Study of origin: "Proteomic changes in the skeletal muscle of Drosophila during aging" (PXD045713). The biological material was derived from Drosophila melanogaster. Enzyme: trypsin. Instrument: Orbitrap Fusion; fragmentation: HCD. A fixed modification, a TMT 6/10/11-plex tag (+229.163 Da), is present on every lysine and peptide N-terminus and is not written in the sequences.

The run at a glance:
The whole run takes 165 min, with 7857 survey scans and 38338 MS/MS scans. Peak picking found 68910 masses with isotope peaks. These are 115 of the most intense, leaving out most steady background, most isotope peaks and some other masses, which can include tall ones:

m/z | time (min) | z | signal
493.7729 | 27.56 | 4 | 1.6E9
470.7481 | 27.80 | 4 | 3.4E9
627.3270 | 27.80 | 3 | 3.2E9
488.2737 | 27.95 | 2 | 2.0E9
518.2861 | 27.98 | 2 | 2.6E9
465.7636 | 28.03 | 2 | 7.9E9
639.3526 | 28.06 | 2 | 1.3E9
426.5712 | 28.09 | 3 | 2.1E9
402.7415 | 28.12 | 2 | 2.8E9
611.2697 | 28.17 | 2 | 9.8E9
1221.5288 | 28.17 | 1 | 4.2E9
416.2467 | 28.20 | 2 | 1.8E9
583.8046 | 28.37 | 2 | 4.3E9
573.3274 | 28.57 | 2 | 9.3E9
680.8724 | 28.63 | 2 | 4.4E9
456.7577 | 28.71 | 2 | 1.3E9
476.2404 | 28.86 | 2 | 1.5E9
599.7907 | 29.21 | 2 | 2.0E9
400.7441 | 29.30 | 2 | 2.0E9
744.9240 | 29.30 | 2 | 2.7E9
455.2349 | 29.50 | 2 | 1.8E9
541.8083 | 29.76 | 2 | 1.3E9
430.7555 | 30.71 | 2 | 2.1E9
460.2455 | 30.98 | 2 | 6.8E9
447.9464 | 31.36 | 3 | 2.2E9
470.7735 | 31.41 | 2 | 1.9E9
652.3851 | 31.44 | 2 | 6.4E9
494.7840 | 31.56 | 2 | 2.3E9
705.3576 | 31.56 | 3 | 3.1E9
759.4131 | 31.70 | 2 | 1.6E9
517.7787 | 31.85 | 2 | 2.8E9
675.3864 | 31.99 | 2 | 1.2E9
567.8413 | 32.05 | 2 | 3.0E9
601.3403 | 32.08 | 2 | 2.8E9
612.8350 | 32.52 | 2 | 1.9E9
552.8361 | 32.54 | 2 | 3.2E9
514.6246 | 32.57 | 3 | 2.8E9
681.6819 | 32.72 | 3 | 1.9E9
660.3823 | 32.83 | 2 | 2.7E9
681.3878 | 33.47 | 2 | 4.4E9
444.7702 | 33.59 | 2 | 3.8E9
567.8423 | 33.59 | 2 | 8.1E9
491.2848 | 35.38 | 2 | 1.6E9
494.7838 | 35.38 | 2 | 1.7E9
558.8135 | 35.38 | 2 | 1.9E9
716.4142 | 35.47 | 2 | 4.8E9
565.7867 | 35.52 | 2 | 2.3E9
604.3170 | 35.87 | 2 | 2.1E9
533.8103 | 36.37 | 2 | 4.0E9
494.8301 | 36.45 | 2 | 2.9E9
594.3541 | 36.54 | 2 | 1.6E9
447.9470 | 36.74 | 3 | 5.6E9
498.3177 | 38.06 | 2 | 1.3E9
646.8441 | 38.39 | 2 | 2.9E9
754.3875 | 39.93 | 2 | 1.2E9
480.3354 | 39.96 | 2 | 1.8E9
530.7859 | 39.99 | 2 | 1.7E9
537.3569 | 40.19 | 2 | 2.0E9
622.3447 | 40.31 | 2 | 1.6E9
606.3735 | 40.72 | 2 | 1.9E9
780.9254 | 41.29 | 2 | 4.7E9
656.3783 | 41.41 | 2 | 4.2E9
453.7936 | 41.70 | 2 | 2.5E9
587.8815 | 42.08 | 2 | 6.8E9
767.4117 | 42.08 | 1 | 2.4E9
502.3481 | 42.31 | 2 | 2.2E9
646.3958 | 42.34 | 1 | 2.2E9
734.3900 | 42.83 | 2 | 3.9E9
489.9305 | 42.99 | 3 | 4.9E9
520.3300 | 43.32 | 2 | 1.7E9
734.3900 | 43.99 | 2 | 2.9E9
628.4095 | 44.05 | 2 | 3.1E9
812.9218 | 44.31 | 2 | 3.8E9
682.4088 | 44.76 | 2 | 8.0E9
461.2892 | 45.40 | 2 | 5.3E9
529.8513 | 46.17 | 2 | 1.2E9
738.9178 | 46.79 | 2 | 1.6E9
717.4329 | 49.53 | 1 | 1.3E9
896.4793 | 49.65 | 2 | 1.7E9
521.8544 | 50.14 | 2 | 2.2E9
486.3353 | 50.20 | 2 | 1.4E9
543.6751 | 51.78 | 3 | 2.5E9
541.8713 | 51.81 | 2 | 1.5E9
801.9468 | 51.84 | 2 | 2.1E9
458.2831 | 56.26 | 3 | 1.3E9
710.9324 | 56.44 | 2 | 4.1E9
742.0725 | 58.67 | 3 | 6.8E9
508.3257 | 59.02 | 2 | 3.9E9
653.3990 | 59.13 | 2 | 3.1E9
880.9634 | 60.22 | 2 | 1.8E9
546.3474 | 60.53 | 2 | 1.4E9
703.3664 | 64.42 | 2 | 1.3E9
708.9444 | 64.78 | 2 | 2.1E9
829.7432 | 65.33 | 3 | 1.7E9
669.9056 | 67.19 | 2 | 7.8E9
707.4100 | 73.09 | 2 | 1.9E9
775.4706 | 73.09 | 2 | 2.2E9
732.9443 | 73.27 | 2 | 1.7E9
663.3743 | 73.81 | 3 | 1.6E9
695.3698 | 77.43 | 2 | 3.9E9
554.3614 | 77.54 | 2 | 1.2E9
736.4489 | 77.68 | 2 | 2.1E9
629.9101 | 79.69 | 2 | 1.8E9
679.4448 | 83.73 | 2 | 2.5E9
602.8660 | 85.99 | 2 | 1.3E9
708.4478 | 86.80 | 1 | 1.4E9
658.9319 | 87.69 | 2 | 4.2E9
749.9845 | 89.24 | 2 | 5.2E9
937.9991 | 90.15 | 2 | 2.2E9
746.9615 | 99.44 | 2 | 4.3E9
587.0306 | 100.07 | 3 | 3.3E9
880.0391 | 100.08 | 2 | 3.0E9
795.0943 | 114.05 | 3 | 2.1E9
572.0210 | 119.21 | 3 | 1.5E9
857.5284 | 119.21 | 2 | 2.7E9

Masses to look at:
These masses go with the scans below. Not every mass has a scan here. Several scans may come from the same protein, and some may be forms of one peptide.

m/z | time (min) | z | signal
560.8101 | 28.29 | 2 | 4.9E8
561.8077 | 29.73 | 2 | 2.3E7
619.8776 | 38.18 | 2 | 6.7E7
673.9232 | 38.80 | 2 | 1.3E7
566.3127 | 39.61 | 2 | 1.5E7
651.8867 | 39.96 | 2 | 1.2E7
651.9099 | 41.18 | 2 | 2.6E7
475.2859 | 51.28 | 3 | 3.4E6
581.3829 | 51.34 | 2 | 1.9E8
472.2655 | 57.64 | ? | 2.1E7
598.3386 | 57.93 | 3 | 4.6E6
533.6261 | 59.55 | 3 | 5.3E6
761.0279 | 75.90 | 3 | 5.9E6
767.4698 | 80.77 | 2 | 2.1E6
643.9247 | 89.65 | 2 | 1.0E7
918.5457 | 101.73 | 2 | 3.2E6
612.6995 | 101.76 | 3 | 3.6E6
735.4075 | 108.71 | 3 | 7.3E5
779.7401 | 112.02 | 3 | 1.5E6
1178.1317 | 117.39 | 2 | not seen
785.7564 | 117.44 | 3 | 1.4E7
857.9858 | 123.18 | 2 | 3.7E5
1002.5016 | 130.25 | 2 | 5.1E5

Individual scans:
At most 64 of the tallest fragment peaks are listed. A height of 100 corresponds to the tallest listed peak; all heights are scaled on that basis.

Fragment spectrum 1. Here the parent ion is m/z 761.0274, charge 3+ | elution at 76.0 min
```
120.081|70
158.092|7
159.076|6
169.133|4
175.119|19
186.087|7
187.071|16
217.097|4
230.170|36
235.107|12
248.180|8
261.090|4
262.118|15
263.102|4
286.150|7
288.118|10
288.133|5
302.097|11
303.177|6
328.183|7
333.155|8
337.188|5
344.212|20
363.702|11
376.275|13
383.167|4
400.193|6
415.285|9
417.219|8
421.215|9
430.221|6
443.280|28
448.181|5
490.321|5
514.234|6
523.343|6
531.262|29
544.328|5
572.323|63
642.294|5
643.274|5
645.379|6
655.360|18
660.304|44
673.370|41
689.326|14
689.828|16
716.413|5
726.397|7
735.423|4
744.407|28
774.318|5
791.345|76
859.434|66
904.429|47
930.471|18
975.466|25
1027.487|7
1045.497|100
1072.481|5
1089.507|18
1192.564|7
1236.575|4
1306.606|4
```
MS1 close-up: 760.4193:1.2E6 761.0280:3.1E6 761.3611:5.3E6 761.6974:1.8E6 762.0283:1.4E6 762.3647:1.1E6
Fragment annotation: [(1045.497, "b8"), (791.345, "y6"), (120.081, "imm(F)"), (859.434, "b6"), (572.323, "b3"), (904.429, "y7"), (660.304, "y5"), (673.370, "b4"), (230.170, "tag ion"), (531.262, "y4"), (443.280, "b2"), (744.407, "b5"), (975.466, "y8"), (344.212, "b1"), (175.119, "y1"), (1089.507, "y9"), (655.360, "b4-H2O"), (930.471, "b7"), (187.071, "int. AD"), (262.118, "int. FN"), (235.107, "int. DF-CO"), (302.097, "int. DAD"), (288.118, "int. TAD"), (415.285, "a2"), (417.219, "y3"), (333.155, "int. FNA"), (726.397, "b5-H2O"), (158.092, "y1-NH3"), (1027.487, "b8-H2O"), (286.150, "y2-NH3"), (1192.564, "b9"), (186.087, "int. NA"), (645.379, "a4"), (303.177, "y2"), (514.234, "y4-NH3"), (159.076, "int. AD-CO"), (400.193, "y3-NH3"), (544.328, "a3"), (774.318, "y6-NH3"), (1072.481, "y9-NH3"), (716.413, "a5"), (643.274, "y5-NH3"), (448.181, "int. ADFN"), (642.294, "y5-H2O"), (261.090, "int. ME"), (263.102, "int. DF"), (1306.606, "b10"), (1236.575, "y10")]
Plausible peptides:
#1 NVETADADFNALMENNQR | secure, 99%
Source protein: GH09761p (Dmel\CG11892, Q7K025)

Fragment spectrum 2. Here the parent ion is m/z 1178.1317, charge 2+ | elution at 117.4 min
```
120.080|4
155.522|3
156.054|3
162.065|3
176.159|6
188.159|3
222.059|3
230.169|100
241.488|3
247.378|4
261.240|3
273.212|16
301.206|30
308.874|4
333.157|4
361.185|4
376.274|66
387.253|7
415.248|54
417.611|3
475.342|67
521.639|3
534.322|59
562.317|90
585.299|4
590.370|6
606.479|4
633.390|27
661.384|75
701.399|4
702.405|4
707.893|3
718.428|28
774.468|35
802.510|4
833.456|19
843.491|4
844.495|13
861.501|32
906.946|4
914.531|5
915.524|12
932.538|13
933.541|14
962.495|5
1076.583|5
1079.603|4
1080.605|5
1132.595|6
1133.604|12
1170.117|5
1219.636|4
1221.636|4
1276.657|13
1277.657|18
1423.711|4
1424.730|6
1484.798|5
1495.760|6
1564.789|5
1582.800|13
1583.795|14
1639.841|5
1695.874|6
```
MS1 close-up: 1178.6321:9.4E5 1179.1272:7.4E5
Fragment annotation: [(230.169, "tag ion"), (562.317, "b3"), (661.384, "b4"), (475.342, "y2"), (376.274, "y1"), (534.322, "a3"), (415.248, "b2"), (774.468, "b5"), (861.501, "b6"), (301.206, "b1"), (718.428, "y4"), (633.390, "a4"), (833.456, "y5"), (1277.657, "y10 13C"), (273.212, "a1"), (933.541, "b7 13C"), (1276.657, "y10"), (932.538, "b7"), (387.253, "a2"), (590.370, "y3"), (1132.595, "y8"), (914.531, "b7-H2O"), (1080.605, "b8 13C"), (962.495, "y6"), (843.491, "b6-H2O"), (1219.636, "y9"), (361.185, "int. NFV"), (1423.711, "y11"), (701.399, "y4-NH3"), (1079.603, "b8"), (120.080, "imm(F)")]
Plausible peptides:
#1 ANFVISAFGSGLEDQDVK | secure, 99%
Source protein: Dihydropyrimidine dehydrogenase [NADP(+)] (su(r), Q4TWT4)

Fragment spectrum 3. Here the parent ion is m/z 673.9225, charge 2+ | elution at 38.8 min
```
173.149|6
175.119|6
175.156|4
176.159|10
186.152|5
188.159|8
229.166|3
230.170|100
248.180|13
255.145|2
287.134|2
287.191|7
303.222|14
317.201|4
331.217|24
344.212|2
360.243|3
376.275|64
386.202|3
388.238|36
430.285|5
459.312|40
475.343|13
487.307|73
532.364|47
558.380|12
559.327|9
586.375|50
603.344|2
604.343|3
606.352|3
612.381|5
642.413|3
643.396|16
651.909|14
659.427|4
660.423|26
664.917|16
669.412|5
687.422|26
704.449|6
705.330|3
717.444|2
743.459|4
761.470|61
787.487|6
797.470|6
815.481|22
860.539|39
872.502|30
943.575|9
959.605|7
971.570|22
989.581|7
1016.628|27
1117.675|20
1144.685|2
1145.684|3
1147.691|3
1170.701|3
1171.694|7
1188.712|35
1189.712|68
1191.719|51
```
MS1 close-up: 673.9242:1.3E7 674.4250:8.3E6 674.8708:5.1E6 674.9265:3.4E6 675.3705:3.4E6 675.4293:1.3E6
Fragment annotation: [(230.170, "tag ion"), (487.307, "b3"), (376.275, "y1"), (761.470, "y5"), (586.375, "b4"), (532.364, "y3"), (459.312, "a3"), (860.539, "y6"), (388.238, "b2"), (872.502, "b7"), (1016.628, "y8"), (687.422, "b5"), (660.423, "y4"), (331.217, "b1"), (815.481, "b6"), (971.570, "b8"), (664.917, "precursor-H2O++"), (643.396, "y4-NH3"), (303.222, "a1"), (475.343, "y2"), (558.380, "a4"), (943.575, "a8"), (959.605, "y7"), (787.487, "a6"), (797.470, "b6-H2O"), (669.412, "b5-H2O"), (743.459, "y5-H2O"), (659.427, "a5"), (642.413, "y4-H2O"), (386.202, "int. VTQG"), (360.243, "a2"), (287.134, "int. TQG")]
Plausible peptides:
#1 TGVVTQGVK | secure, 99%
Source protein: Electron transfer flavoprotein subunit beta (Etfb, Q8MR58)

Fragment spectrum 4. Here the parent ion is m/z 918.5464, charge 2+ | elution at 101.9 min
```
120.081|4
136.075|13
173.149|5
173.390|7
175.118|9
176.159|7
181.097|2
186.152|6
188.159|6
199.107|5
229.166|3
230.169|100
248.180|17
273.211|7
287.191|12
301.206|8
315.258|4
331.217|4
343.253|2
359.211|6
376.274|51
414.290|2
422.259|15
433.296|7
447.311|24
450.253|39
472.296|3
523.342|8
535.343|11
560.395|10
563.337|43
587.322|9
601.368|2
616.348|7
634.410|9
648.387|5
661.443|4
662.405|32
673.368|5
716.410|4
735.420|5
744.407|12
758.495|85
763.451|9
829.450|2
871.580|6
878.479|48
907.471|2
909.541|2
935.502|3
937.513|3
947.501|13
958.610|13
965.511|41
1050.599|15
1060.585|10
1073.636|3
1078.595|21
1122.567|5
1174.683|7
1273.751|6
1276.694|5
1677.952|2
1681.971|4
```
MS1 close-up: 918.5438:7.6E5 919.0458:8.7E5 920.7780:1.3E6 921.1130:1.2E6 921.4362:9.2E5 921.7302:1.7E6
Fragment annotation: [(230.169, "tag ion"), (758.495, "y5"), (376.274, "y1"), (878.479, "b6"), (563.337, "b3"), (965.511, "b7"), (450.253, "b2"), (662.405, "b4"), (447.311, "y2"), (1078.595, "b8"), (422.259, "a2"), (1050.599, "a8"), (958.610, "y7"), (136.075, "imm(Y)"), (947.501, "b7-H2O"), (287.191, "b1"), (535.343, "a3"), (560.395, "y3"), (1060.585, "b8-H2O"), (634.410, "a4"), (763.451, "b5"), (1174.683, "y9"), (871.580, "y6"), (1273.751, "y10"), (1276.694, "b10"), (199.107, "int. PT"), (661.443, "y4"), (1073.636, "y8"), (937.513, "a7"), (181.097, "int. PT-H2O"), (909.541, "precursor-H2O++")]
Plausible peptides:
#1 GYLVTDSIPTLAK | secure, 99%
Source protein: GH07444p (Dmel\CG1309, Q9VZF1)

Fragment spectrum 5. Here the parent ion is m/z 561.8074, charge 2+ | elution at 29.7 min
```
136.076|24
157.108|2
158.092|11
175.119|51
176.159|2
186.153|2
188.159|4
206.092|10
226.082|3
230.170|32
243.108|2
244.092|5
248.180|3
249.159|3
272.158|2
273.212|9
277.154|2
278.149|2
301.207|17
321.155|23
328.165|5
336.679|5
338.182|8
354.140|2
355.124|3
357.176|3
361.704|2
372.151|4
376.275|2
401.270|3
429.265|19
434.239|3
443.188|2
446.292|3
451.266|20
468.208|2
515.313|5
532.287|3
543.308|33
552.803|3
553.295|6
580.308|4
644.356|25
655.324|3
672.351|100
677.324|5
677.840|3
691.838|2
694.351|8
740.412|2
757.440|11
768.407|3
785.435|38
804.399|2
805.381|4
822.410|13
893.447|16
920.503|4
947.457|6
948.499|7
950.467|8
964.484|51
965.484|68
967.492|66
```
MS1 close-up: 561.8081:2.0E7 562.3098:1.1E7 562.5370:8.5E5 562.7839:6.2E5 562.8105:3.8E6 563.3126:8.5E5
Fragment annotation: [(672.351, "b4"), (175.119, "y1"), (785.435, "b5"), (543.308, "b3"), (230.170, "tag ion"), (644.356, "a4"), (136.076, "imm(Y)"), (321.155, "y2-NH3"), (451.266, "y3"), (429.265, "b2"), (301.207, "b1"), (822.410, "y6"), (757.440, "a5"), (158.092, "y1-NH3"), (273.212, "a1"), (338.182, "y2"), (694.351, "y5"), (948.499, "b6"), (553.295, "precursor-NH3++"), (244.092, "int. NE"), (515.313, "a3"), (677.324, "y5-NH3"), (372.151, "int. QNE"), (580.308, "y4"), (920.503, "a6"), (805.381, "y6-NH3"), (401.270, "a2"), (655.324, "b4-NH3"), (226.082, "int. NE-H2O"), (249.159, "int. IY-CO"), (434.239, "y3-NH3"), (357.176, "int. NEI"), (768.407, "b5-NH3"), (552.803, "precursor-H2O++"), (243.108, "int. QN"), (804.399, "y6-H2O"), (277.154, "int. IY"), (157.108, "y1-H2O"), (354.140, "int. QNE-H2O")]
Plausible peptides:
#1 AQNEIYR | secure, 99%
Source protein: Bruchpilot, isoform N (brp, A0ACD4DAP6)

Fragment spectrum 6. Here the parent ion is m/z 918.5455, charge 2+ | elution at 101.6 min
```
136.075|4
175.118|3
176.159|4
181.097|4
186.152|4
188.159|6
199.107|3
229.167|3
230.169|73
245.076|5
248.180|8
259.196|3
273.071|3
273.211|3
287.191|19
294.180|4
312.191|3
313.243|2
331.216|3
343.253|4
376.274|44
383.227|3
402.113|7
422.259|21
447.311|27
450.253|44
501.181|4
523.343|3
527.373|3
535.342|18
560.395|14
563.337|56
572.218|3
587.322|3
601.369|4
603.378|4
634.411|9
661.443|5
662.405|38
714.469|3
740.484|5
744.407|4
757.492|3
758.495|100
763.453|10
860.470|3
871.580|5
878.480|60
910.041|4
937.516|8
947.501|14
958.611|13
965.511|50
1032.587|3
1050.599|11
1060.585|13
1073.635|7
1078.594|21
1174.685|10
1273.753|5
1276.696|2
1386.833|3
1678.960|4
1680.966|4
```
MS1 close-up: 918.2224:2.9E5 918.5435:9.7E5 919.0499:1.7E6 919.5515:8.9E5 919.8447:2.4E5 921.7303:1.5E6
The same precursor as scan 4 and at about the same time. The peaks in common include that scan's y3, y4, y5, y6, y7, y8, y9 and y10.
Fragment annotation: [(758.495, "y5"), (230.169, "tag ion"), (878.480, "b6"), (563.337, "b3"), (965.511, "b7"), (450.253, "b2"), (376.274, "y1"), (662.405, "b4"), (447.311, "y2"), (1078.594, "b8"), (422.259, "a2"), (287.191, "b1"), (535.342, "a3"), (947.501, "b7-H2O"), (560.395, "y3"), (958.611, "y7"), (1060.585, "b8-H2O"), (1050.599, "a8"), (763.453, "b5"), (1174.685, "y9"), (634.411, "a4"), (937.516, "a7"), (1073.635, "y8"), (1273.753, "y10"), (661.443, "y4"), (871.580, "y6"), (740.484, "y5-H2O"), (136.075, "imm(Y)"), (181.097, "int. PT-H2O"), (294.180, "int. IPT-H2O"), (860.470, "b6-H2O"), (259.196, "a1"), (383.227, "int. PTLA"), (312.191, "int. IPT"), (1386.833, "y11"), (199.107, "int. PT"), (1276.696, "b10")]
Plausible peptides:
#1 GYLVTDSIPTLAK | secure, 99%
Source protein: GH07444p (Dmel\CG1309, Q9VZF1)

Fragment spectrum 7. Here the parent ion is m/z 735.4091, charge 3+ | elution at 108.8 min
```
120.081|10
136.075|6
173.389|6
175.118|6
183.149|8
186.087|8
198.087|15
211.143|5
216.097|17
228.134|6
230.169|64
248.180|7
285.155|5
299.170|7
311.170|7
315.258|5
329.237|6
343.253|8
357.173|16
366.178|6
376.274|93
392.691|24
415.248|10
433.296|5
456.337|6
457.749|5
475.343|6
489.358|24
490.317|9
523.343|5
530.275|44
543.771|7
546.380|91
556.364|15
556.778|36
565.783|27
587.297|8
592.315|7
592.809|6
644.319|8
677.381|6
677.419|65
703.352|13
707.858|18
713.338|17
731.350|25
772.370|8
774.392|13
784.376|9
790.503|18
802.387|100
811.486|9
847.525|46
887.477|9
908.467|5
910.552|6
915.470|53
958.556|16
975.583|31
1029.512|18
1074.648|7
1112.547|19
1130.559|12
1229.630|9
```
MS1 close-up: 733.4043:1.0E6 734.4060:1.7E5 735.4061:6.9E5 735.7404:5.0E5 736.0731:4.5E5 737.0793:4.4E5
Fragment annotation: [(802.387, "b8"), (376.274, "y1"), (546.380, "y3"), (677.419, "y4"), (230.169, "tag ion"), (915.470, "b9"), (847.525, "y6"), (530.275, "b4"), (975.583, "y7"), (731.350, "b7"), (489.358, "y2"), (1112.547, "b11-H2O"), (1029.512, "b10"), (790.503, "y5"), (216.097, "int. NT"), (713.338, "b7-H2O"), (958.556, "y7-NH3"), (198.087, "int. NT-H2O"), (703.352, "a7"), (774.392, "a8"), (1130.559, "b11"), (415.248, "b3"), (1229.630, "b12"), (887.477, "a9"), (784.376, "b8-H2O"), (186.087, "int. QG"), (644.319, "b6"), (587.297, "b5"), (299.170, "int. AIN"), (1074.648, "y8"), (228.134, "int. IN"), (285.155, "int. VQG")]
Plausible peptides:
#1 GGADGGSAINTVQGLMGLK | secure, 99%
Source protein: Dihydropyrimidine dehydrogenase [NADP(+)] (su(r), Q4TWT4)

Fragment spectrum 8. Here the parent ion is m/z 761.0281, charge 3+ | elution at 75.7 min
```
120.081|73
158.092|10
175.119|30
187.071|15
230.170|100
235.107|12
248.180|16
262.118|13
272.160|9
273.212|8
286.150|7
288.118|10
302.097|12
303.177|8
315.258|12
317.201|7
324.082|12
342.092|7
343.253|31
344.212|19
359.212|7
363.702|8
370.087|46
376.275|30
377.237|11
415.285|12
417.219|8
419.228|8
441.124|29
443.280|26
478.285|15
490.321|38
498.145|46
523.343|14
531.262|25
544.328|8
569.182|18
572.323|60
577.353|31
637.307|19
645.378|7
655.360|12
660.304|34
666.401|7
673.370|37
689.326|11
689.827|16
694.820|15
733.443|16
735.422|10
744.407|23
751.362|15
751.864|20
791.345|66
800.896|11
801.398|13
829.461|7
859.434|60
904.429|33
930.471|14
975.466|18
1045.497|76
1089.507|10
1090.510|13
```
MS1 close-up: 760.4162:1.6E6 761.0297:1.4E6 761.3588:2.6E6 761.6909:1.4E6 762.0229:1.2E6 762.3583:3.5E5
The same precursor as scan 1 and at about the same time. Recurring here: scan 1's y2, y3, y4, y5, y6, y7, y8 and y9.
Fragment annotation: [(230.170, "tag ion"), (1045.497, "b8"), (120.081, "imm(F)"), (791.345, "y6"), (572.323, "b3"), (859.434, "b6"), (673.370, "b4"), (660.304, "y5"), (904.429, "y7"), (175.119, "y1"), (443.280, "b2"), (531.262, "y4"), (744.407, "b5"), (344.212, "b1"), (975.466, "y8"), (187.071, "int. AD"), (930.471, "b7"), (262.118, "int. FN"), (655.360, "b4-H2O"), (302.097, "int. DAD"), (415.285, "a2"), (288.118, "int. TAD"), (158.092, "y1-NH3"), (1089.507, "y9"), (417.219, "y3"), (544.328, "a3"), (303.177, "y2"), (286.150, "y2-NH3"), (645.378, "a4")]
Plausible peptides:
#1 NVETADADFNALMENNQR | secure, 99%
Source protein: GH09761p (Dmel\CG11892, Q7K025)

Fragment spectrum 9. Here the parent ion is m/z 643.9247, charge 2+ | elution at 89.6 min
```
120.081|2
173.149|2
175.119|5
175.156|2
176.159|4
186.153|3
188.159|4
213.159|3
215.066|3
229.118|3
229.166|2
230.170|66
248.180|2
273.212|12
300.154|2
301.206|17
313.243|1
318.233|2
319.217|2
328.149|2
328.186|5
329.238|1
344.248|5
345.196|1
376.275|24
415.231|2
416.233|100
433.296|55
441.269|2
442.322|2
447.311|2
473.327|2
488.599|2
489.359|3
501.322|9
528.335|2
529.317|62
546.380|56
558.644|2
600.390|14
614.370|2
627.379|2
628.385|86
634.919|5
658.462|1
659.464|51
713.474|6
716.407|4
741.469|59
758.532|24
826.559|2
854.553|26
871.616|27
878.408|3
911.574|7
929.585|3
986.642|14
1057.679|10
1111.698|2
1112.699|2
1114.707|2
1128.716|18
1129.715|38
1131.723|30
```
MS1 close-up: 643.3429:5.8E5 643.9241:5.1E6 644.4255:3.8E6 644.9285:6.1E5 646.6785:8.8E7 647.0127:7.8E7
Fragment annotation: [(416.233, "b2"), (628.385, "b4"), (230.170, "tag ion"), (529.317, "b3"), (741.469, "b5"), (546.380, "y3"), (433.296, "y2"), (659.464, "y4"), (871.616, "y6"), (854.553, "b6"), (758.532, "y5"), (376.275, "y1"), (301.206, "b1"), (986.642, "y7"), (600.390, "a4"), (273.212, "a1"), (501.322, "a3"), (911.574, "b7"), (713.474, "a5"), (634.919, "precursor-H2O++"), (328.186, "int. DLV"), (229.118, "int. DL"), (213.159, "int. LV"), (826.559, "a6"), (441.269, "int. DLVI")]
Plausible peptides:
#1 ADLVILGK | secure, 99%
Source protein: Electron transfer flavoprotein subunit beta (Etfb, Q8MR58)

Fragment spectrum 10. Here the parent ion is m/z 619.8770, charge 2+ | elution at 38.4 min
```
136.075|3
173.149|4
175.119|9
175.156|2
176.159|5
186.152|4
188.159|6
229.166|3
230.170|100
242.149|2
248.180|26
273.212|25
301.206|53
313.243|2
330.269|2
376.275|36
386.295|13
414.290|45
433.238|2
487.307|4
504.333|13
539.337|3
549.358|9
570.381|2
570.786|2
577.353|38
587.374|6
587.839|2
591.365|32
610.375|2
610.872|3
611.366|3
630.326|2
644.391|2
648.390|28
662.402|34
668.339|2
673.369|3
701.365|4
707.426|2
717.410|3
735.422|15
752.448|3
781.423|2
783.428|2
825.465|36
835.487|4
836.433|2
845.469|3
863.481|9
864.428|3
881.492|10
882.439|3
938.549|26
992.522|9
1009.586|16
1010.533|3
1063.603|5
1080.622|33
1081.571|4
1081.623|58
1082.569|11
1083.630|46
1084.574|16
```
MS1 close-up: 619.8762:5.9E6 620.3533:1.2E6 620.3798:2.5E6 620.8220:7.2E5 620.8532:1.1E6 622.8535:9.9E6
Fragment annotation: [(230.170, "tag ion"), (301.206, "b1"), (414.290, "b2"), (577.353, "b3"), (376.275, "y1"), (825.465, "y5"), (662.402, "y4"), (591.365, "y3"), (648.390, "b4"), (938.549, "y6"), (273.212, "a1"), (735.422, "b5"), (504.333, "y2"), (386.295, "a2"), (549.358, "a3"), (863.481, "b6"), (835.487, "a6"), (487.307, "y2-NH3"), (610.872, "precursor-H2O++"), (611.366, "precursor-NH3++"), (845.469, "b6-H2O"), (136.075, "imm(Y)"), (717.410, "b5-H2O"), (707.426, "a5"), (644.391, "y4-H2O")]
Plausible peptides:
#1 ALYASQK | secure, 99%
Source protein: Bruchpilot, isoform N (brp, A0ACD4DAP6)

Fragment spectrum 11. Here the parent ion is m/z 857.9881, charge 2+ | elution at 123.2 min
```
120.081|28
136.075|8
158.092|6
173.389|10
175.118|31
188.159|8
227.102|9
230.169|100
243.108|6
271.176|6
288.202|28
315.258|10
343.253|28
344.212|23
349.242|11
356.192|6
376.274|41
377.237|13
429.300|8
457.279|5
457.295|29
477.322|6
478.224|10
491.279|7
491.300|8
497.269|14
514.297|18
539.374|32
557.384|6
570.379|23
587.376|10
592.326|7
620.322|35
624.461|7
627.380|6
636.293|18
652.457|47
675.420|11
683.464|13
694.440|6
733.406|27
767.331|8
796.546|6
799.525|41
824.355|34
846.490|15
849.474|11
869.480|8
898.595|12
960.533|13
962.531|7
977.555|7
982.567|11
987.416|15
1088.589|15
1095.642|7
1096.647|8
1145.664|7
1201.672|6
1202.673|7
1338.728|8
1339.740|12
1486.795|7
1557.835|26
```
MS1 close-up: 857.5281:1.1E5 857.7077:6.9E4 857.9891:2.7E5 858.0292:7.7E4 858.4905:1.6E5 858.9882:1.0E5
Fragment annotation: [(230.169, "tag ion"), (620.322, "b3"), (175.118, "y1"), (120.081, "imm(F)"), (288.202, "y2"), (733.406, "b4"), (514.297, "y4"), (846.490, "b5"), (1088.589, "b7"), (497.269, "y4-NH3"), (377.237, "b1"), (960.533, "b6"), (1339.740, "y11 13C"), (982.567, "y8"), (349.242, "a1"), (849.474, "precursor-NH3++"), (1096.647, "y9 13C"), (869.480, "y7"), (1338.728, "y11"), (1202.673, "b8 13C"), (491.279, "b2"), (592.326, "a3"), (1095.642, "y9"), (271.176, "y2-NH3"), (158.092, "y1-NH3"), (356.192, "int. LNQ"), (627.380, "y5"), (1201.672, "b8")]
Plausible peptides:
#1 FNEILNQLPELR | secure, 99%
Source protein: RE11035p (CG8852, Q8SZ97)
Probably mixed in: NLILLQDALDK, charge 2, m/z 857.52; its peaks: y1 376.274, b2 457.295, y2 491.300, b3 570.379, y4 675.420, b4 683.464, b5 796.546

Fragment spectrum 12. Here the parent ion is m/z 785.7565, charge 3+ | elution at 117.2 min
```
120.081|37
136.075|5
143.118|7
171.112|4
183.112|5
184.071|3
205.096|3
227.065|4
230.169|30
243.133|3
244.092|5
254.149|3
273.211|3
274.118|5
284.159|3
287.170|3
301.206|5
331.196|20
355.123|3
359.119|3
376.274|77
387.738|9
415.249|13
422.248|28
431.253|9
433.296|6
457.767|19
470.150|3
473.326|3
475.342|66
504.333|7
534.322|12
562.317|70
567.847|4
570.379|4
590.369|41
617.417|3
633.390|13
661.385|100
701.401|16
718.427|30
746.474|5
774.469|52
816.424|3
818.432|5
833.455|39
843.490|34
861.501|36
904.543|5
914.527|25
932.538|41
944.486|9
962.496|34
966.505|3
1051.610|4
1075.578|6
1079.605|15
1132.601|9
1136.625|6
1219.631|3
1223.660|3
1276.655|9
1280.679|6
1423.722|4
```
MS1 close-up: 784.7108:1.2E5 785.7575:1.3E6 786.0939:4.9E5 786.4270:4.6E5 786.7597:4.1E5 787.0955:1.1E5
Same neutral mass as scan 2, in a different charge state and at about the same time. The peaks in common include scan 2's y3, y4, y5, y6, y8, y9, y10 and y11.
Fragment annotation: [(661.385, "b4"), (376.274, "y1"), (562.317, "b3"), (475.342, "y2"), (774.469, "b5"), (932.538, "b7"), (590.369, "y3"), (833.455, "y5"), (120.081, "imm(F)"), (861.501, "b6"), (962.496, "y6"), (843.490, "b6-H2O"), (718.427, "y4"), (230.169, "tag ion"), (914.527, "b7-H2O"), (701.401, "y4-NH3"), (1079.605, "b8"), (415.249, "b2"), (633.390, "a4"), (534.322, "a3"), (1276.655, "y10"), (944.486, "y6-H2O"), (1132.601, "y8"), (143.118, "int. GL-CO"), (1136.625, "b9"), (1075.578, "y7"), (1280.679, "b11"), (301.206, "b1"), (746.474, "a5"), (244.092, "int. DQ"), (904.543, "a7"), (171.112, "int. GL"), (1051.610, "a8"), (1423.722, "y11"), (1219.631, "y9"), (243.133, "int. LE"), (205.096, "int. FG"), (1223.660, "b10"), (359.119, "int. DQD"), (273.211, "a1"), (816.424, "y5-NH3")]
Plausible peptides:
#1 ANFVISAFGSGLEDQDVK | secure, 99%
Source protein: Dihydropyrimidine dehydrogenase [NADP(+)] (su(r), Q4TWT4)

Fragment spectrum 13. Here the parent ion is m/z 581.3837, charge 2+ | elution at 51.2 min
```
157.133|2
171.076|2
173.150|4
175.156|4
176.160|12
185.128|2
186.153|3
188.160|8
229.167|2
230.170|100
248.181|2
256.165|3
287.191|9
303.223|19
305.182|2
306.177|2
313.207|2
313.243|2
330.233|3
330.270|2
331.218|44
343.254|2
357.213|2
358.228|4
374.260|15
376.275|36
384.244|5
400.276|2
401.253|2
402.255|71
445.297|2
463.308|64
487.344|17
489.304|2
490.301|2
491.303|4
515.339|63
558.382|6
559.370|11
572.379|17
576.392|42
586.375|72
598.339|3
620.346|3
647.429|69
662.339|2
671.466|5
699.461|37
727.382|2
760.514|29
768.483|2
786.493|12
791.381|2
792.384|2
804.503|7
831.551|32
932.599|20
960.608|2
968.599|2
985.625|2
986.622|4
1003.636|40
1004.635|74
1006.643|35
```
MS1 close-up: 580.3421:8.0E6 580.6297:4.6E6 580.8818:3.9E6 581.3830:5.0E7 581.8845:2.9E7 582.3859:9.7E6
Fragment annotation: [(230.170, "tag ion"), (586.375, "b4"), (402.255, "b2"), (647.429, "y4"), (463.308, "y2"), (515.339, "b3"), (331.218, "b1"), (576.392, "y3"), (699.461, "b5"), (376.275, "y1"), (831.551, "y6"), (760.514, "y5"), (303.223, "a1"), (572.379, "precursor-H2O++"), (487.344, "a3"), (374.260, "a2"), (786.493, "b6"), (559.370, "y3-NH3"), (558.382, "y3-H2O"), (384.244, "b2-H2O"), (671.466, "a5"), (256.165, "int. AIA"), (185.128, "int. AI"), (157.133, "int. AI-CO"), (445.297, "y2-H2O"), (768.483, "b6-H2O")]
Plausible peptides:
#1 TAIAISK | secure, 99%
Source protein: 5-demethoxyubiquinone hydroxylase, mitochondrial (Coq7, Q9W3W4)

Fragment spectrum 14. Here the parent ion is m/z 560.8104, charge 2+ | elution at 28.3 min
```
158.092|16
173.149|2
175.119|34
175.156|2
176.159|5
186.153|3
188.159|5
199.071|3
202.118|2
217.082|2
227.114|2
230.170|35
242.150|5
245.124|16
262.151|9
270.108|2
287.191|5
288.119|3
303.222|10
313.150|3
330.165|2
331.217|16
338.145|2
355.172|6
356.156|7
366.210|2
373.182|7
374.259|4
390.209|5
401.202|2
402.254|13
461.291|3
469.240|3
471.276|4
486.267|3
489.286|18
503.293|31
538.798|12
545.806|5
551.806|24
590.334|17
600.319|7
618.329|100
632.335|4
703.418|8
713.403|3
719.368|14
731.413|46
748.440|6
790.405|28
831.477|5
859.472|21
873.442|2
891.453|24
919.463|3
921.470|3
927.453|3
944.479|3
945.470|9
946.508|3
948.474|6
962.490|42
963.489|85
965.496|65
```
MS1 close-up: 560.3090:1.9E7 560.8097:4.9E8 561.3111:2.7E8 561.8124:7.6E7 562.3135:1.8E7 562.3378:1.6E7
Fragment annotation: [(618.329, "b4"), (731.413, "b5"), (230.170, "tag ion"), (175.119, "y1"), (503.293, "y4"), (790.405, "y7"), (551.806, "precursor-H2O++"), (859.472, "b6"), (489.286, "b3"), (590.334, "a4"), (158.092, "y1-NH3"), (331.217, "b1"), (245.124, "y2-NH3"), (719.368, "y6"), (402.254, "b2"), (303.222, "a1"), (262.151, "y2"), (703.418, "a5"), (600.319, "b4-H2O"), (373.182, "y3-NH3"), (831.477, "a6"), (242.150, "int. LQ"), (390.209, "y3"), (471.276, "b3-H2O"), (632.335, "y5"), (374.259, "a2"), (486.267, "y4-NH3"), (946.508, "b7"), (713.403, "b5-H2O"), (461.291, "a3"), (199.071, "int. SE-H2O"), (288.119, "int. ASE"), (217.082, "int. SE"), (401.202, "int. ASEL"), (330.165, "int. SEL"), (270.108, "int. ASE-H2O")]
Plausible peptides:
#1 TASELQSR | secure, 99%
Source protein: Phosphatidylserine decarboxylase proenzyme, mitochondrial (CG5991-RB, C6TPB6)

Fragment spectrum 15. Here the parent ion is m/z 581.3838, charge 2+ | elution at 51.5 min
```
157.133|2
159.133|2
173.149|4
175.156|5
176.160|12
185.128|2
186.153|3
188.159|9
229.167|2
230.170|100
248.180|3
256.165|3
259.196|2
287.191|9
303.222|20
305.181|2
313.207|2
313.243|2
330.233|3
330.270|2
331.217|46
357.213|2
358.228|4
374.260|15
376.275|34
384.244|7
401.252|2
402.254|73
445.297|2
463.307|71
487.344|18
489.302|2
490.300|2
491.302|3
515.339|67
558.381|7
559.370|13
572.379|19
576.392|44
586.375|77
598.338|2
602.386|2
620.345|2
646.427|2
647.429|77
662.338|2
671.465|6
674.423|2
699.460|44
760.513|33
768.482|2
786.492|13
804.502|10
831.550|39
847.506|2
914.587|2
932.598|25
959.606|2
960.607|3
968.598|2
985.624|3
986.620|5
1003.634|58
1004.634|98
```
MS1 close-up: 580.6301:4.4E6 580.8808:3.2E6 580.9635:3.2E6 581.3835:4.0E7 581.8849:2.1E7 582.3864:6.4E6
The same precursor as scan 13 and at about the same time. Shared peaks include that scan's b5, b6, y1, y2, y3, y4, y5 and y6.
Fragment annotation: [(230.170, "tag ion"), (586.375, "b4"), (647.429, "y4"), (402.254, "b2"), (463.307, "y2"), (515.339, "b3"), (331.217, "b1"), (699.460, "b5"), (576.392, "y3"), (831.550, "y6"), (376.275, "y1"), (760.513, "y5"), (303.222, "a1"), (572.379, "precursor-H2O++"), (487.344, "a3"), (374.260, "a2"), (786.492, "b6"), (559.370, "y3-NH3"), (384.244, "b2-H2O"), (558.381, "y3-H2O"), (671.465, "a5"), (256.165, "int. AIA"), (185.128, "int. AI"), (445.297, "y2-H2O"), (157.133, "int. AI-CO"), (768.482, "b6-H2O")]
Plausible peptides:
#1 TAIAISK | secure, 99%
Source protein: 5-demethoxyubiquinone hydroxylase, mitochondrial (Coq7, Q9W3W4)

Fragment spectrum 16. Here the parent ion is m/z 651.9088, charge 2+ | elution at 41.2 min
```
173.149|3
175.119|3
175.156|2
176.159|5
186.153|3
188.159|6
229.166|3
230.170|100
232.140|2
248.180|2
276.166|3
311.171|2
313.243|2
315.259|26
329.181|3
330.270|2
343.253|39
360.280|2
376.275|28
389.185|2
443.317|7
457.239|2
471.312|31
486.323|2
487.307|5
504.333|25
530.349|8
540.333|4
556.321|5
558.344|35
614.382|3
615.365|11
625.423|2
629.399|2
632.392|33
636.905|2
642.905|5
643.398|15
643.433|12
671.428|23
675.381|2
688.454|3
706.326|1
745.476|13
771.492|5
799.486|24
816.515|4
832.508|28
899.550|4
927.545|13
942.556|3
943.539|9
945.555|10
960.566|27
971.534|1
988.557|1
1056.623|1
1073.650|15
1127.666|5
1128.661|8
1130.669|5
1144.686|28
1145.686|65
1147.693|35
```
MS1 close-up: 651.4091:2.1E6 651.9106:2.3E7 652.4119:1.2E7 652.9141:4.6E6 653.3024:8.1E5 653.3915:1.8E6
Fragment annotation: [(230.170, "tag ion"), (343.253, "b1"), (558.344, "b3"), (632.392, "y3"), (471.312, "b2"), (832.508, "y5"), (376.275, "y1"), (960.566, "y6"), (315.259, "a1"), (504.333, "y2"), (799.486, "b5"), (671.428, "b4"), (643.398, "precursor-NH3++"), (745.476, "y4"), (927.545, "b6"), (643.433, "a4"), (615.365, "y3-NH3"), (943.539, "y6-NH3"), (530.349, "a3"), (443.317, "a2"), (771.492, "a5"), (642.905, "precursor-H2O++"), (487.307, "y2-NH3"), (540.333, "b3-H2O"), (899.550, "a6"), (942.556, "y6-H2O"), (614.382, "y3-H2O"), (329.181, "int. QSI"), (457.239, "int. QSIQ"), (486.323, "y2-H2O"), (311.171, "int. QSI-H2O")]
Plausible peptides:
#1 LQSIQQK | secure, 99%
Source protein: Short-chain specific acyl-CoA dehydrogenase, mitochondrial (Arc42, Q9VDT1)

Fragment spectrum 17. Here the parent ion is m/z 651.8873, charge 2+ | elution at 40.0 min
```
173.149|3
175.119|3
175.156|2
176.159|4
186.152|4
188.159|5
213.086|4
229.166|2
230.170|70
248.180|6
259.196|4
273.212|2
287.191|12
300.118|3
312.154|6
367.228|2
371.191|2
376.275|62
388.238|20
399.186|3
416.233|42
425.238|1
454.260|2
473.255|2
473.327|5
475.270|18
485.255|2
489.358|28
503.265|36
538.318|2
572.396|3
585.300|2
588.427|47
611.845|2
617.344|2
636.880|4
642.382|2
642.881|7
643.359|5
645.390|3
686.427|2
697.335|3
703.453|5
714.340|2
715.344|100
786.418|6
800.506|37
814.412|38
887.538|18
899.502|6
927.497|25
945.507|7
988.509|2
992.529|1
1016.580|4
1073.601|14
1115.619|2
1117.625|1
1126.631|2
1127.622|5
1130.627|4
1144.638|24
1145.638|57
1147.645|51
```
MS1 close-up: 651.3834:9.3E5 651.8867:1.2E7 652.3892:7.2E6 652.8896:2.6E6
Fragment annotation: [(715.344, "b5"), (230.170, "tag ion"), (376.275, "y1"), (588.427, "y3"), (416.233, "b2"), (814.412, "b6"), (800.506, "y5"), (503.265, "b3"), (489.358, "y2"), (927.497, "b7"), (388.238, "a2"), (475.270, "a3"), (887.538, "y6"), (287.191, "b1"), (642.881, "precursor-H2O++"), (786.418, "a6"), (899.502, "a7"), (312.154, "int. PDV"), (703.453, "y4"), (213.086, "int. PD"), (1016.580, "y7"), (259.196, "a1"), (399.186, "int. SPDV"), (300.118, "int. SPD"), (697.335, "b5-H2O"), (686.427, "y4-NH3"), (485.255, "b3-H2O"), (425.238, "int. PDVI")]
Plausible peptides:
#1 GESPDVIK | secure, 99%
Source protein: SD06908p (Q8T3T8)

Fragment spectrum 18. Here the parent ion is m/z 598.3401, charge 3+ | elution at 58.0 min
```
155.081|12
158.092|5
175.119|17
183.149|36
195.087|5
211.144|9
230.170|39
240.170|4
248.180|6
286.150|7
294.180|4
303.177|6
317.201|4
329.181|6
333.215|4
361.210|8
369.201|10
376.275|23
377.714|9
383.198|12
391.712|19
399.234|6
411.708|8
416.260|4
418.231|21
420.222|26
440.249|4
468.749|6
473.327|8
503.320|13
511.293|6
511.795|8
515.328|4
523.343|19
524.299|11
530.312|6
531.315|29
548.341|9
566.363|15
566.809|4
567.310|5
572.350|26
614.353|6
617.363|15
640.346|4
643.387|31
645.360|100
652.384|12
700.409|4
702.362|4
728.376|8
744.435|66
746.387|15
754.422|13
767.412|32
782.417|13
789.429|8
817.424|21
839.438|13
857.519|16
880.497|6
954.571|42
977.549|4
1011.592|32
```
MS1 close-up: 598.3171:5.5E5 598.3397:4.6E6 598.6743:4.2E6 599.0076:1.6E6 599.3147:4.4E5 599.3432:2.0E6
Fragment annotation: [(645.360, "b4"), (744.435, "y8"), (954.571, "y10"), (230.170, "tag ion"), (183.149, "int. PI-CO"), (1011.592, "y11"), (643.387, "y7"), (531.315, "b3"), (420.222, "b6++"), (572.350, "y6"), (418.231, "b2"), (391.712, "b5++"), (175.119, "y1"), (857.519, "y9"), (617.363, "a4"), (839.438, "b6"), (782.417, "b5"), (503.320, "a3"), (754.422, "a5"), (383.198, "b5-NH3++"), (155.081, "int. GP"), (211.144, "int. PI"), (361.210, "b1"), (411.708, "b6-NH3++"), (286.150, "y3-NH3"), (399.234, "y4-NH3"), (303.177, "y3"), (468.749, "b7++"), (329.181, "int. TAGV"), (158.092, "y1-NH3"), (195.087, "int. HG"), (567.310, "b9-H2O++ 13C"), (416.260, "y4"), (566.809, "b9-H2O++"), (440.249, "int. PITAG"), (333.215, "a1"), (515.328, "y5")]
Plausible peptides:
#1 MGINHGPITAGVIGAR | secure, 99%
Source protein: adenylate cyclase (Ac3, Q9V9R3)

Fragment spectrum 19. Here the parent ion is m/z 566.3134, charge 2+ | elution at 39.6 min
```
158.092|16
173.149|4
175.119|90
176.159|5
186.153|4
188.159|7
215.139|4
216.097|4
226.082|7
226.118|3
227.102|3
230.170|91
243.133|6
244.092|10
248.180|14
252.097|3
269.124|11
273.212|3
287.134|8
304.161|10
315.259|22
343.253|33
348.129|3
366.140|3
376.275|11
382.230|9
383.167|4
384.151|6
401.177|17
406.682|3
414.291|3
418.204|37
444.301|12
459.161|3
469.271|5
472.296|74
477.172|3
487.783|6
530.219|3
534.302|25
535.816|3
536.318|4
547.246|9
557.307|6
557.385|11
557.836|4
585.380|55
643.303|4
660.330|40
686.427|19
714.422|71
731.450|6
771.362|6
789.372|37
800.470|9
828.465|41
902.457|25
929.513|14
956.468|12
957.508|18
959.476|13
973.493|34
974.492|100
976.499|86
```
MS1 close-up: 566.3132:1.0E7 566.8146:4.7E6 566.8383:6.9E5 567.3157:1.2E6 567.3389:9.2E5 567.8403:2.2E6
Fragment annotation: [(230.170, "tag ion"), (175.119, "y1"), (472.296, "b2"), (714.422, "b4"), (585.380, "b3"), (828.465, "b5"), (660.330, "y5"), (418.204, "y3"), (789.372, "y6"), (343.253, "b1"), (315.259, "a1"), (686.427, "a4"), (957.508, "b6"), (401.177, "y3-NH3"), (158.092, "y1-NH3"), (929.513, "a6"), (444.301, "a2"), (557.385, "a3"), (304.161, "y2"), (244.092, "int. EN"), (800.470, "a5"), (547.246, "y4"), (287.134, "y2-NH3"), (226.082, "int. EN-H2O"), (243.133, "int. EL"), (557.307, "precursor-H2O++"), (771.362, "y6-H2O"), (216.097, "int. EN-CO"), (643.303, "y5-NH3"), (215.139, "int. EL-CO"), (530.219, "y4-NH3")]
Plausible peptides:
#1 LELENER | secure, 99%
Source protein: Bruchpilot, isoform N (brp, A0ACD4DAP6)

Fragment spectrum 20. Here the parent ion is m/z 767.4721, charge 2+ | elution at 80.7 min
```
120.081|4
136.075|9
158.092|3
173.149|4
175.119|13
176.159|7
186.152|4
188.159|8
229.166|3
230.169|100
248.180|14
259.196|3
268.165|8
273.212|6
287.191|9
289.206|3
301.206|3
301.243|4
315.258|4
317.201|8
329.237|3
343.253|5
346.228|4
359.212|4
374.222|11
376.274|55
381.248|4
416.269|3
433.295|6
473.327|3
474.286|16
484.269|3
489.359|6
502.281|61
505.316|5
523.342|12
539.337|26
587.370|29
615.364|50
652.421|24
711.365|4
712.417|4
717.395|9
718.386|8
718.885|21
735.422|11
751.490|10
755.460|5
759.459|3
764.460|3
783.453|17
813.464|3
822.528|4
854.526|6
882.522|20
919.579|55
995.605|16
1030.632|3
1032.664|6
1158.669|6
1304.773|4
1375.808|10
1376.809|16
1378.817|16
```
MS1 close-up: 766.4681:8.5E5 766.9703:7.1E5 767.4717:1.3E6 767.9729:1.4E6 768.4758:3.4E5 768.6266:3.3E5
Fragment annotation: [(230.169, "tag ion"), (502.281, "b3"), (376.274, "y1"), (919.579, "y6"), (615.364, "b4"), (587.370, "a4"), (539.337, "y2"), (652.421, "y3"), (882.522, "b7"), (783.453, "b6"), (474.286, "a3"), (995.605, "b8"), (374.222, "b2"), (751.490, "y4"), (136.075, "imm(Y)"), (287.191, "b1"), (268.165, "int. PAV"), (854.526, "a7"), (1032.664, "y7"), (1158.669, "b9"), (755.460, "a6"), (822.528, "y5"), (346.228, "a2"), (712.417, "b5"), (381.248, "int. LPAV"), (259.196, "a1"), (484.269, "b3-H2O")]
Plausible peptides:
#1 GSQLPAVLYK | secure, 99%
Source protein: Integrator complex subunit 4 (IntS4, Q9W3E1)

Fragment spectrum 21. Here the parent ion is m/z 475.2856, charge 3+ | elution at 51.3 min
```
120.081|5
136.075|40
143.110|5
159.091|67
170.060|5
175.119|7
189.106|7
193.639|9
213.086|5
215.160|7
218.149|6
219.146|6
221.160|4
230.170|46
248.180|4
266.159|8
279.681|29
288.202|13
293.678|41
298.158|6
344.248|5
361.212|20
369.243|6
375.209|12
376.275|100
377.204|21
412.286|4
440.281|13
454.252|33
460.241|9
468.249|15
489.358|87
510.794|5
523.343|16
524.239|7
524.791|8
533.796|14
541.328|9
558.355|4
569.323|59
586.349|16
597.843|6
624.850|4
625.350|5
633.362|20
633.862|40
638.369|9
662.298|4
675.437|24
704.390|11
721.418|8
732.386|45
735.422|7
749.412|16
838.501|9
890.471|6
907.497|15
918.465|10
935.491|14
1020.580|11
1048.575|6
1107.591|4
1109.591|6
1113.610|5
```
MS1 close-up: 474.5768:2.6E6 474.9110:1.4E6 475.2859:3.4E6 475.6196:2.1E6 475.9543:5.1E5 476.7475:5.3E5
Fragment annotation: [(376.275, "y1"), (489.358, "y2"), (159.091, "imm(W)"), (569.323, "b3-NH3"), (230.170, "tag ion"), (732.386, "b4-NH3"), (293.678, "b3++"), (136.075, "imm(Y)"), (675.437, "y3"), (586.349, "b3"), (749.412, "b4"), (468.249, "b5++"), (907.497, "a5"), (935.491, "b5"), (440.281, "b2-NH3"), (375.209, "b4++"), (1020.580, "a6"), (918.465, "b5-NH3"), (838.501, "y4"), (193.639, "b1++"), (524.791, "b6++"), (721.418, "a4"), (1048.575, "b6"), (510.794, "y6-H2O++"), (558.355, "a3")]
Plausible peptides:
#1 RAEYWLK | secure, 99%
Source protein: Dihydropyrimidine dehydrogenase [NADP(+)] (su(r), Q4TWT4)

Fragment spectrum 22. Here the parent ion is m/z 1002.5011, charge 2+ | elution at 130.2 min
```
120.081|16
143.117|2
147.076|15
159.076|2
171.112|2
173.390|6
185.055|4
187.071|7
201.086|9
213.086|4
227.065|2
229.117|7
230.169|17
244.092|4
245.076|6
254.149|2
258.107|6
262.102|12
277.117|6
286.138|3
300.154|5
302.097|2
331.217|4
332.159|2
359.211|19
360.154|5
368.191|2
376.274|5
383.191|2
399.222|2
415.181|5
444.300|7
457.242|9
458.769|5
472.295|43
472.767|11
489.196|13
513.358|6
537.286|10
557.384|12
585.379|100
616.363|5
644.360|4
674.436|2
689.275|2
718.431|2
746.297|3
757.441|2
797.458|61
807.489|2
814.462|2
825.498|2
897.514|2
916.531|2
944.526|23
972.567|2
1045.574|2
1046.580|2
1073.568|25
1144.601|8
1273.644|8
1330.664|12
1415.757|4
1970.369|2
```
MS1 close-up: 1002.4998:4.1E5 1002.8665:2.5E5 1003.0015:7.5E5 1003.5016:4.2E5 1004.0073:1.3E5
Fragment annotation: [(585.379, "b3"), (797.458, "b5"), (472.295, "b2"), (1073.568, "b7"), (944.526, "b6"), (359.211, "b1"), (230.169, "tag ion"), (120.081, "imm(F)"), (147.076, "y1"), (489.196, "int. PDFE"), (1330.664, "b10"), (262.102, "y2"), (557.384, "a3"), (201.086, "int. EA"), (1144.601, "b8"), (1273.644, "b9"), (444.300, "a2"), (229.117, "int. LD"), (187.071, "int. EG"), (258.107, "int. AEG"), (277.117, "int. FE"), (245.076, "y2-NH3"), (300.154, "int. EGL"), (360.154, "int. PDF"), (415.181, "int. LDAD"), (244.092, "y2-H2O"), (213.086, "int. PD"), (331.217, "a1"), (689.275, "int. PDFEAE"), (302.097, "int. DAD"), (143.117, "int. GL-CO"), (399.222, "int. GLLD"), (1046.580, "a7 13C"), (1045.574, "a7"), (171.112, "int. GL"), (916.531, "a6"), (159.076, "int. EG-CO")]
Plausible peptides:
#1 ELLPDFEAEGLLDADQ | secure, 99%
Source protein: GH09761p (Dmel\CG11892, Q7K025)

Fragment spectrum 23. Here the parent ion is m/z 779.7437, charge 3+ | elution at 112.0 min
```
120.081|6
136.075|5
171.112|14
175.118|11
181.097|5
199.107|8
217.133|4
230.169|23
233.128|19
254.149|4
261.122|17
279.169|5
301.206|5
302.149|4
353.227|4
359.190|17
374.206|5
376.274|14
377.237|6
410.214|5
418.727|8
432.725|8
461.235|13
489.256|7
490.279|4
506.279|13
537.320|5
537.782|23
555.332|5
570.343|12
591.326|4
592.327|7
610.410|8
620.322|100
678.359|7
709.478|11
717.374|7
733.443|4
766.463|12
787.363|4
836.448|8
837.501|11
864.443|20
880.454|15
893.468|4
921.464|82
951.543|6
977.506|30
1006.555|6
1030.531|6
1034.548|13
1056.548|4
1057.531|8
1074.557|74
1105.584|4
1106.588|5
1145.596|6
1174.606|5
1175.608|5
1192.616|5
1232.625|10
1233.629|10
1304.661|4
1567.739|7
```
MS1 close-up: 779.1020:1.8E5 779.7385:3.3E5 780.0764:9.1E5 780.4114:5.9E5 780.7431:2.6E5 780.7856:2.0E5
Fragment annotation: [(620.322, "b3"), (921.464, "b6"), (1074.557, "y10"), (977.506, "y9"), (230.169, "tag ion"), (537.782, "y10++"), (864.443, "b5"), (880.454, "y8"), (171.112, "int. GL"), (506.279, "b2"), (1034.548, "b7"), (175.118, "y1"), (1233.629, "y12 13C"), (1232.625, "y12"), (199.107, "int. PT"), (836.448, "a5"), (1057.531, "y10-NH3"), (592.327, "a3"), (678.359, "y6"), (489.256, "y9++"), (717.374, "b4"), (120.081, "imm(F)"), (377.237, "b1"), (1145.596, "y11"), (1006.555, "a7"), (181.097, "int. PT-H2O"), (1175.608, "b9-H2O 13C"), (1192.616, "b9"), (1174.606, "b9-H2O"), (1106.588, "b8 13C"), (302.149, "int. PFG"), (1056.548, "y10-H2O"), (1105.584, "b8"), (591.326, "y5"), (893.468, "a6"), (490.279, "y4")]
Plausible peptides:
#1 FENPFGLASAPPTTSTAMIR | secure, 99%
Source protein: Dihydropyrimidine dehydrogenase [NADP(+)] (su(r), Q4TWT4)

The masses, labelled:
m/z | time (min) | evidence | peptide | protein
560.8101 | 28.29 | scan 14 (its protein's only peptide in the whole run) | TASELQSR | Phosphatidylserine decarboxylase proenzyme, mitochondrial (C6TPB6) (rests on one peptide)
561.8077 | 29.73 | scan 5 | AQNEIYR | brp
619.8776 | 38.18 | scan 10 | ALYASQK | brp
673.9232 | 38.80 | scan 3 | TGVVTQGVK | Etfb
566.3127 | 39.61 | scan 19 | LELENER | brp
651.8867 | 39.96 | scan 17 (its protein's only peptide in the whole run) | GESPDVIK | SD06908p (Q8T3T8) (rests on one peptide)
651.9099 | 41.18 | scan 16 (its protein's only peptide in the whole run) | LQSIQQK | Arc42 (rests on one peptide)
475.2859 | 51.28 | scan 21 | RAEYWLK | su(r)
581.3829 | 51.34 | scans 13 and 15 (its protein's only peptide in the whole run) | TAIAISK | Coq7 (rests on one peptide)
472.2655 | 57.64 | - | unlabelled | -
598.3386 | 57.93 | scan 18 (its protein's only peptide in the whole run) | MGINHGPITAGVIGAR | Ac3 (rests on one peptide)
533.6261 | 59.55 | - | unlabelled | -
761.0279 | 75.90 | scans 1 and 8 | NVETADADFNALMENNQR | GH09761p (Q7K025)
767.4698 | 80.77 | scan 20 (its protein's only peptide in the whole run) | GSQLPAVLYK | IntS4 (rests on one peptide)
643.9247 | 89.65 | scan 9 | ADLVILGK | Etfb
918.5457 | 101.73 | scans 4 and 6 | GYLVTDSIPTLAK | GH07444p (Q9VZF1)
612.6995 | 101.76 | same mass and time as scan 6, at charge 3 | GYLVTDSIPTLAK | GH07444p (Q9VZF1)
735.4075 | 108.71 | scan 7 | GGADGGSAINTVQGLMGLK | su(r)
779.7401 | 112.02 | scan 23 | FENPFGLASAPPTTSTAMIR | su(r)
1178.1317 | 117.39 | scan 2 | ANFVISAFGSGLEDQDVK | su(r)
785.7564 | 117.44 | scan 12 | ANFVISAFGSGLEDQDVK | su(r)
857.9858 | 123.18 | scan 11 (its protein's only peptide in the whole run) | FNEILNQLPELR | RE11035p (Q8SZ97) (rests on one peptide)
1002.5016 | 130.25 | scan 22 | ELLPDFEAEGLLDADQ | GH09761p (Q7K025)

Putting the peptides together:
- Scans 1, 8 and 22: 2 peptides of GH09761p (Dmel\CG11892, Q7K025). These scans cover residues 387-404 and 424-439 of its 439 residues.
- Scans 2, 7, 12, 21 and 23: 4 peptides of Dihydropyrimidine dehydrogenase [NADP(+)] (su(r), Q4TWT4). These scans cover residues 430-447, 537-556, 612-618 and 722-740 of its 1031 residues.
- Scans 3 and 9: 2 peptides of Electron transfer flavoprotein subunit beta (Etfb, Q8MR58). These scans cover residues 26-34 and 116-123 of its 254 residues.
- Scans 5, 10 and 19: 3 peptides of Bruchpilot, isoform N (brp, A0ACD4DAP6). These scans cover residues 1042-1048, 1365-1371 and 1393-1399 of its 2243 residues.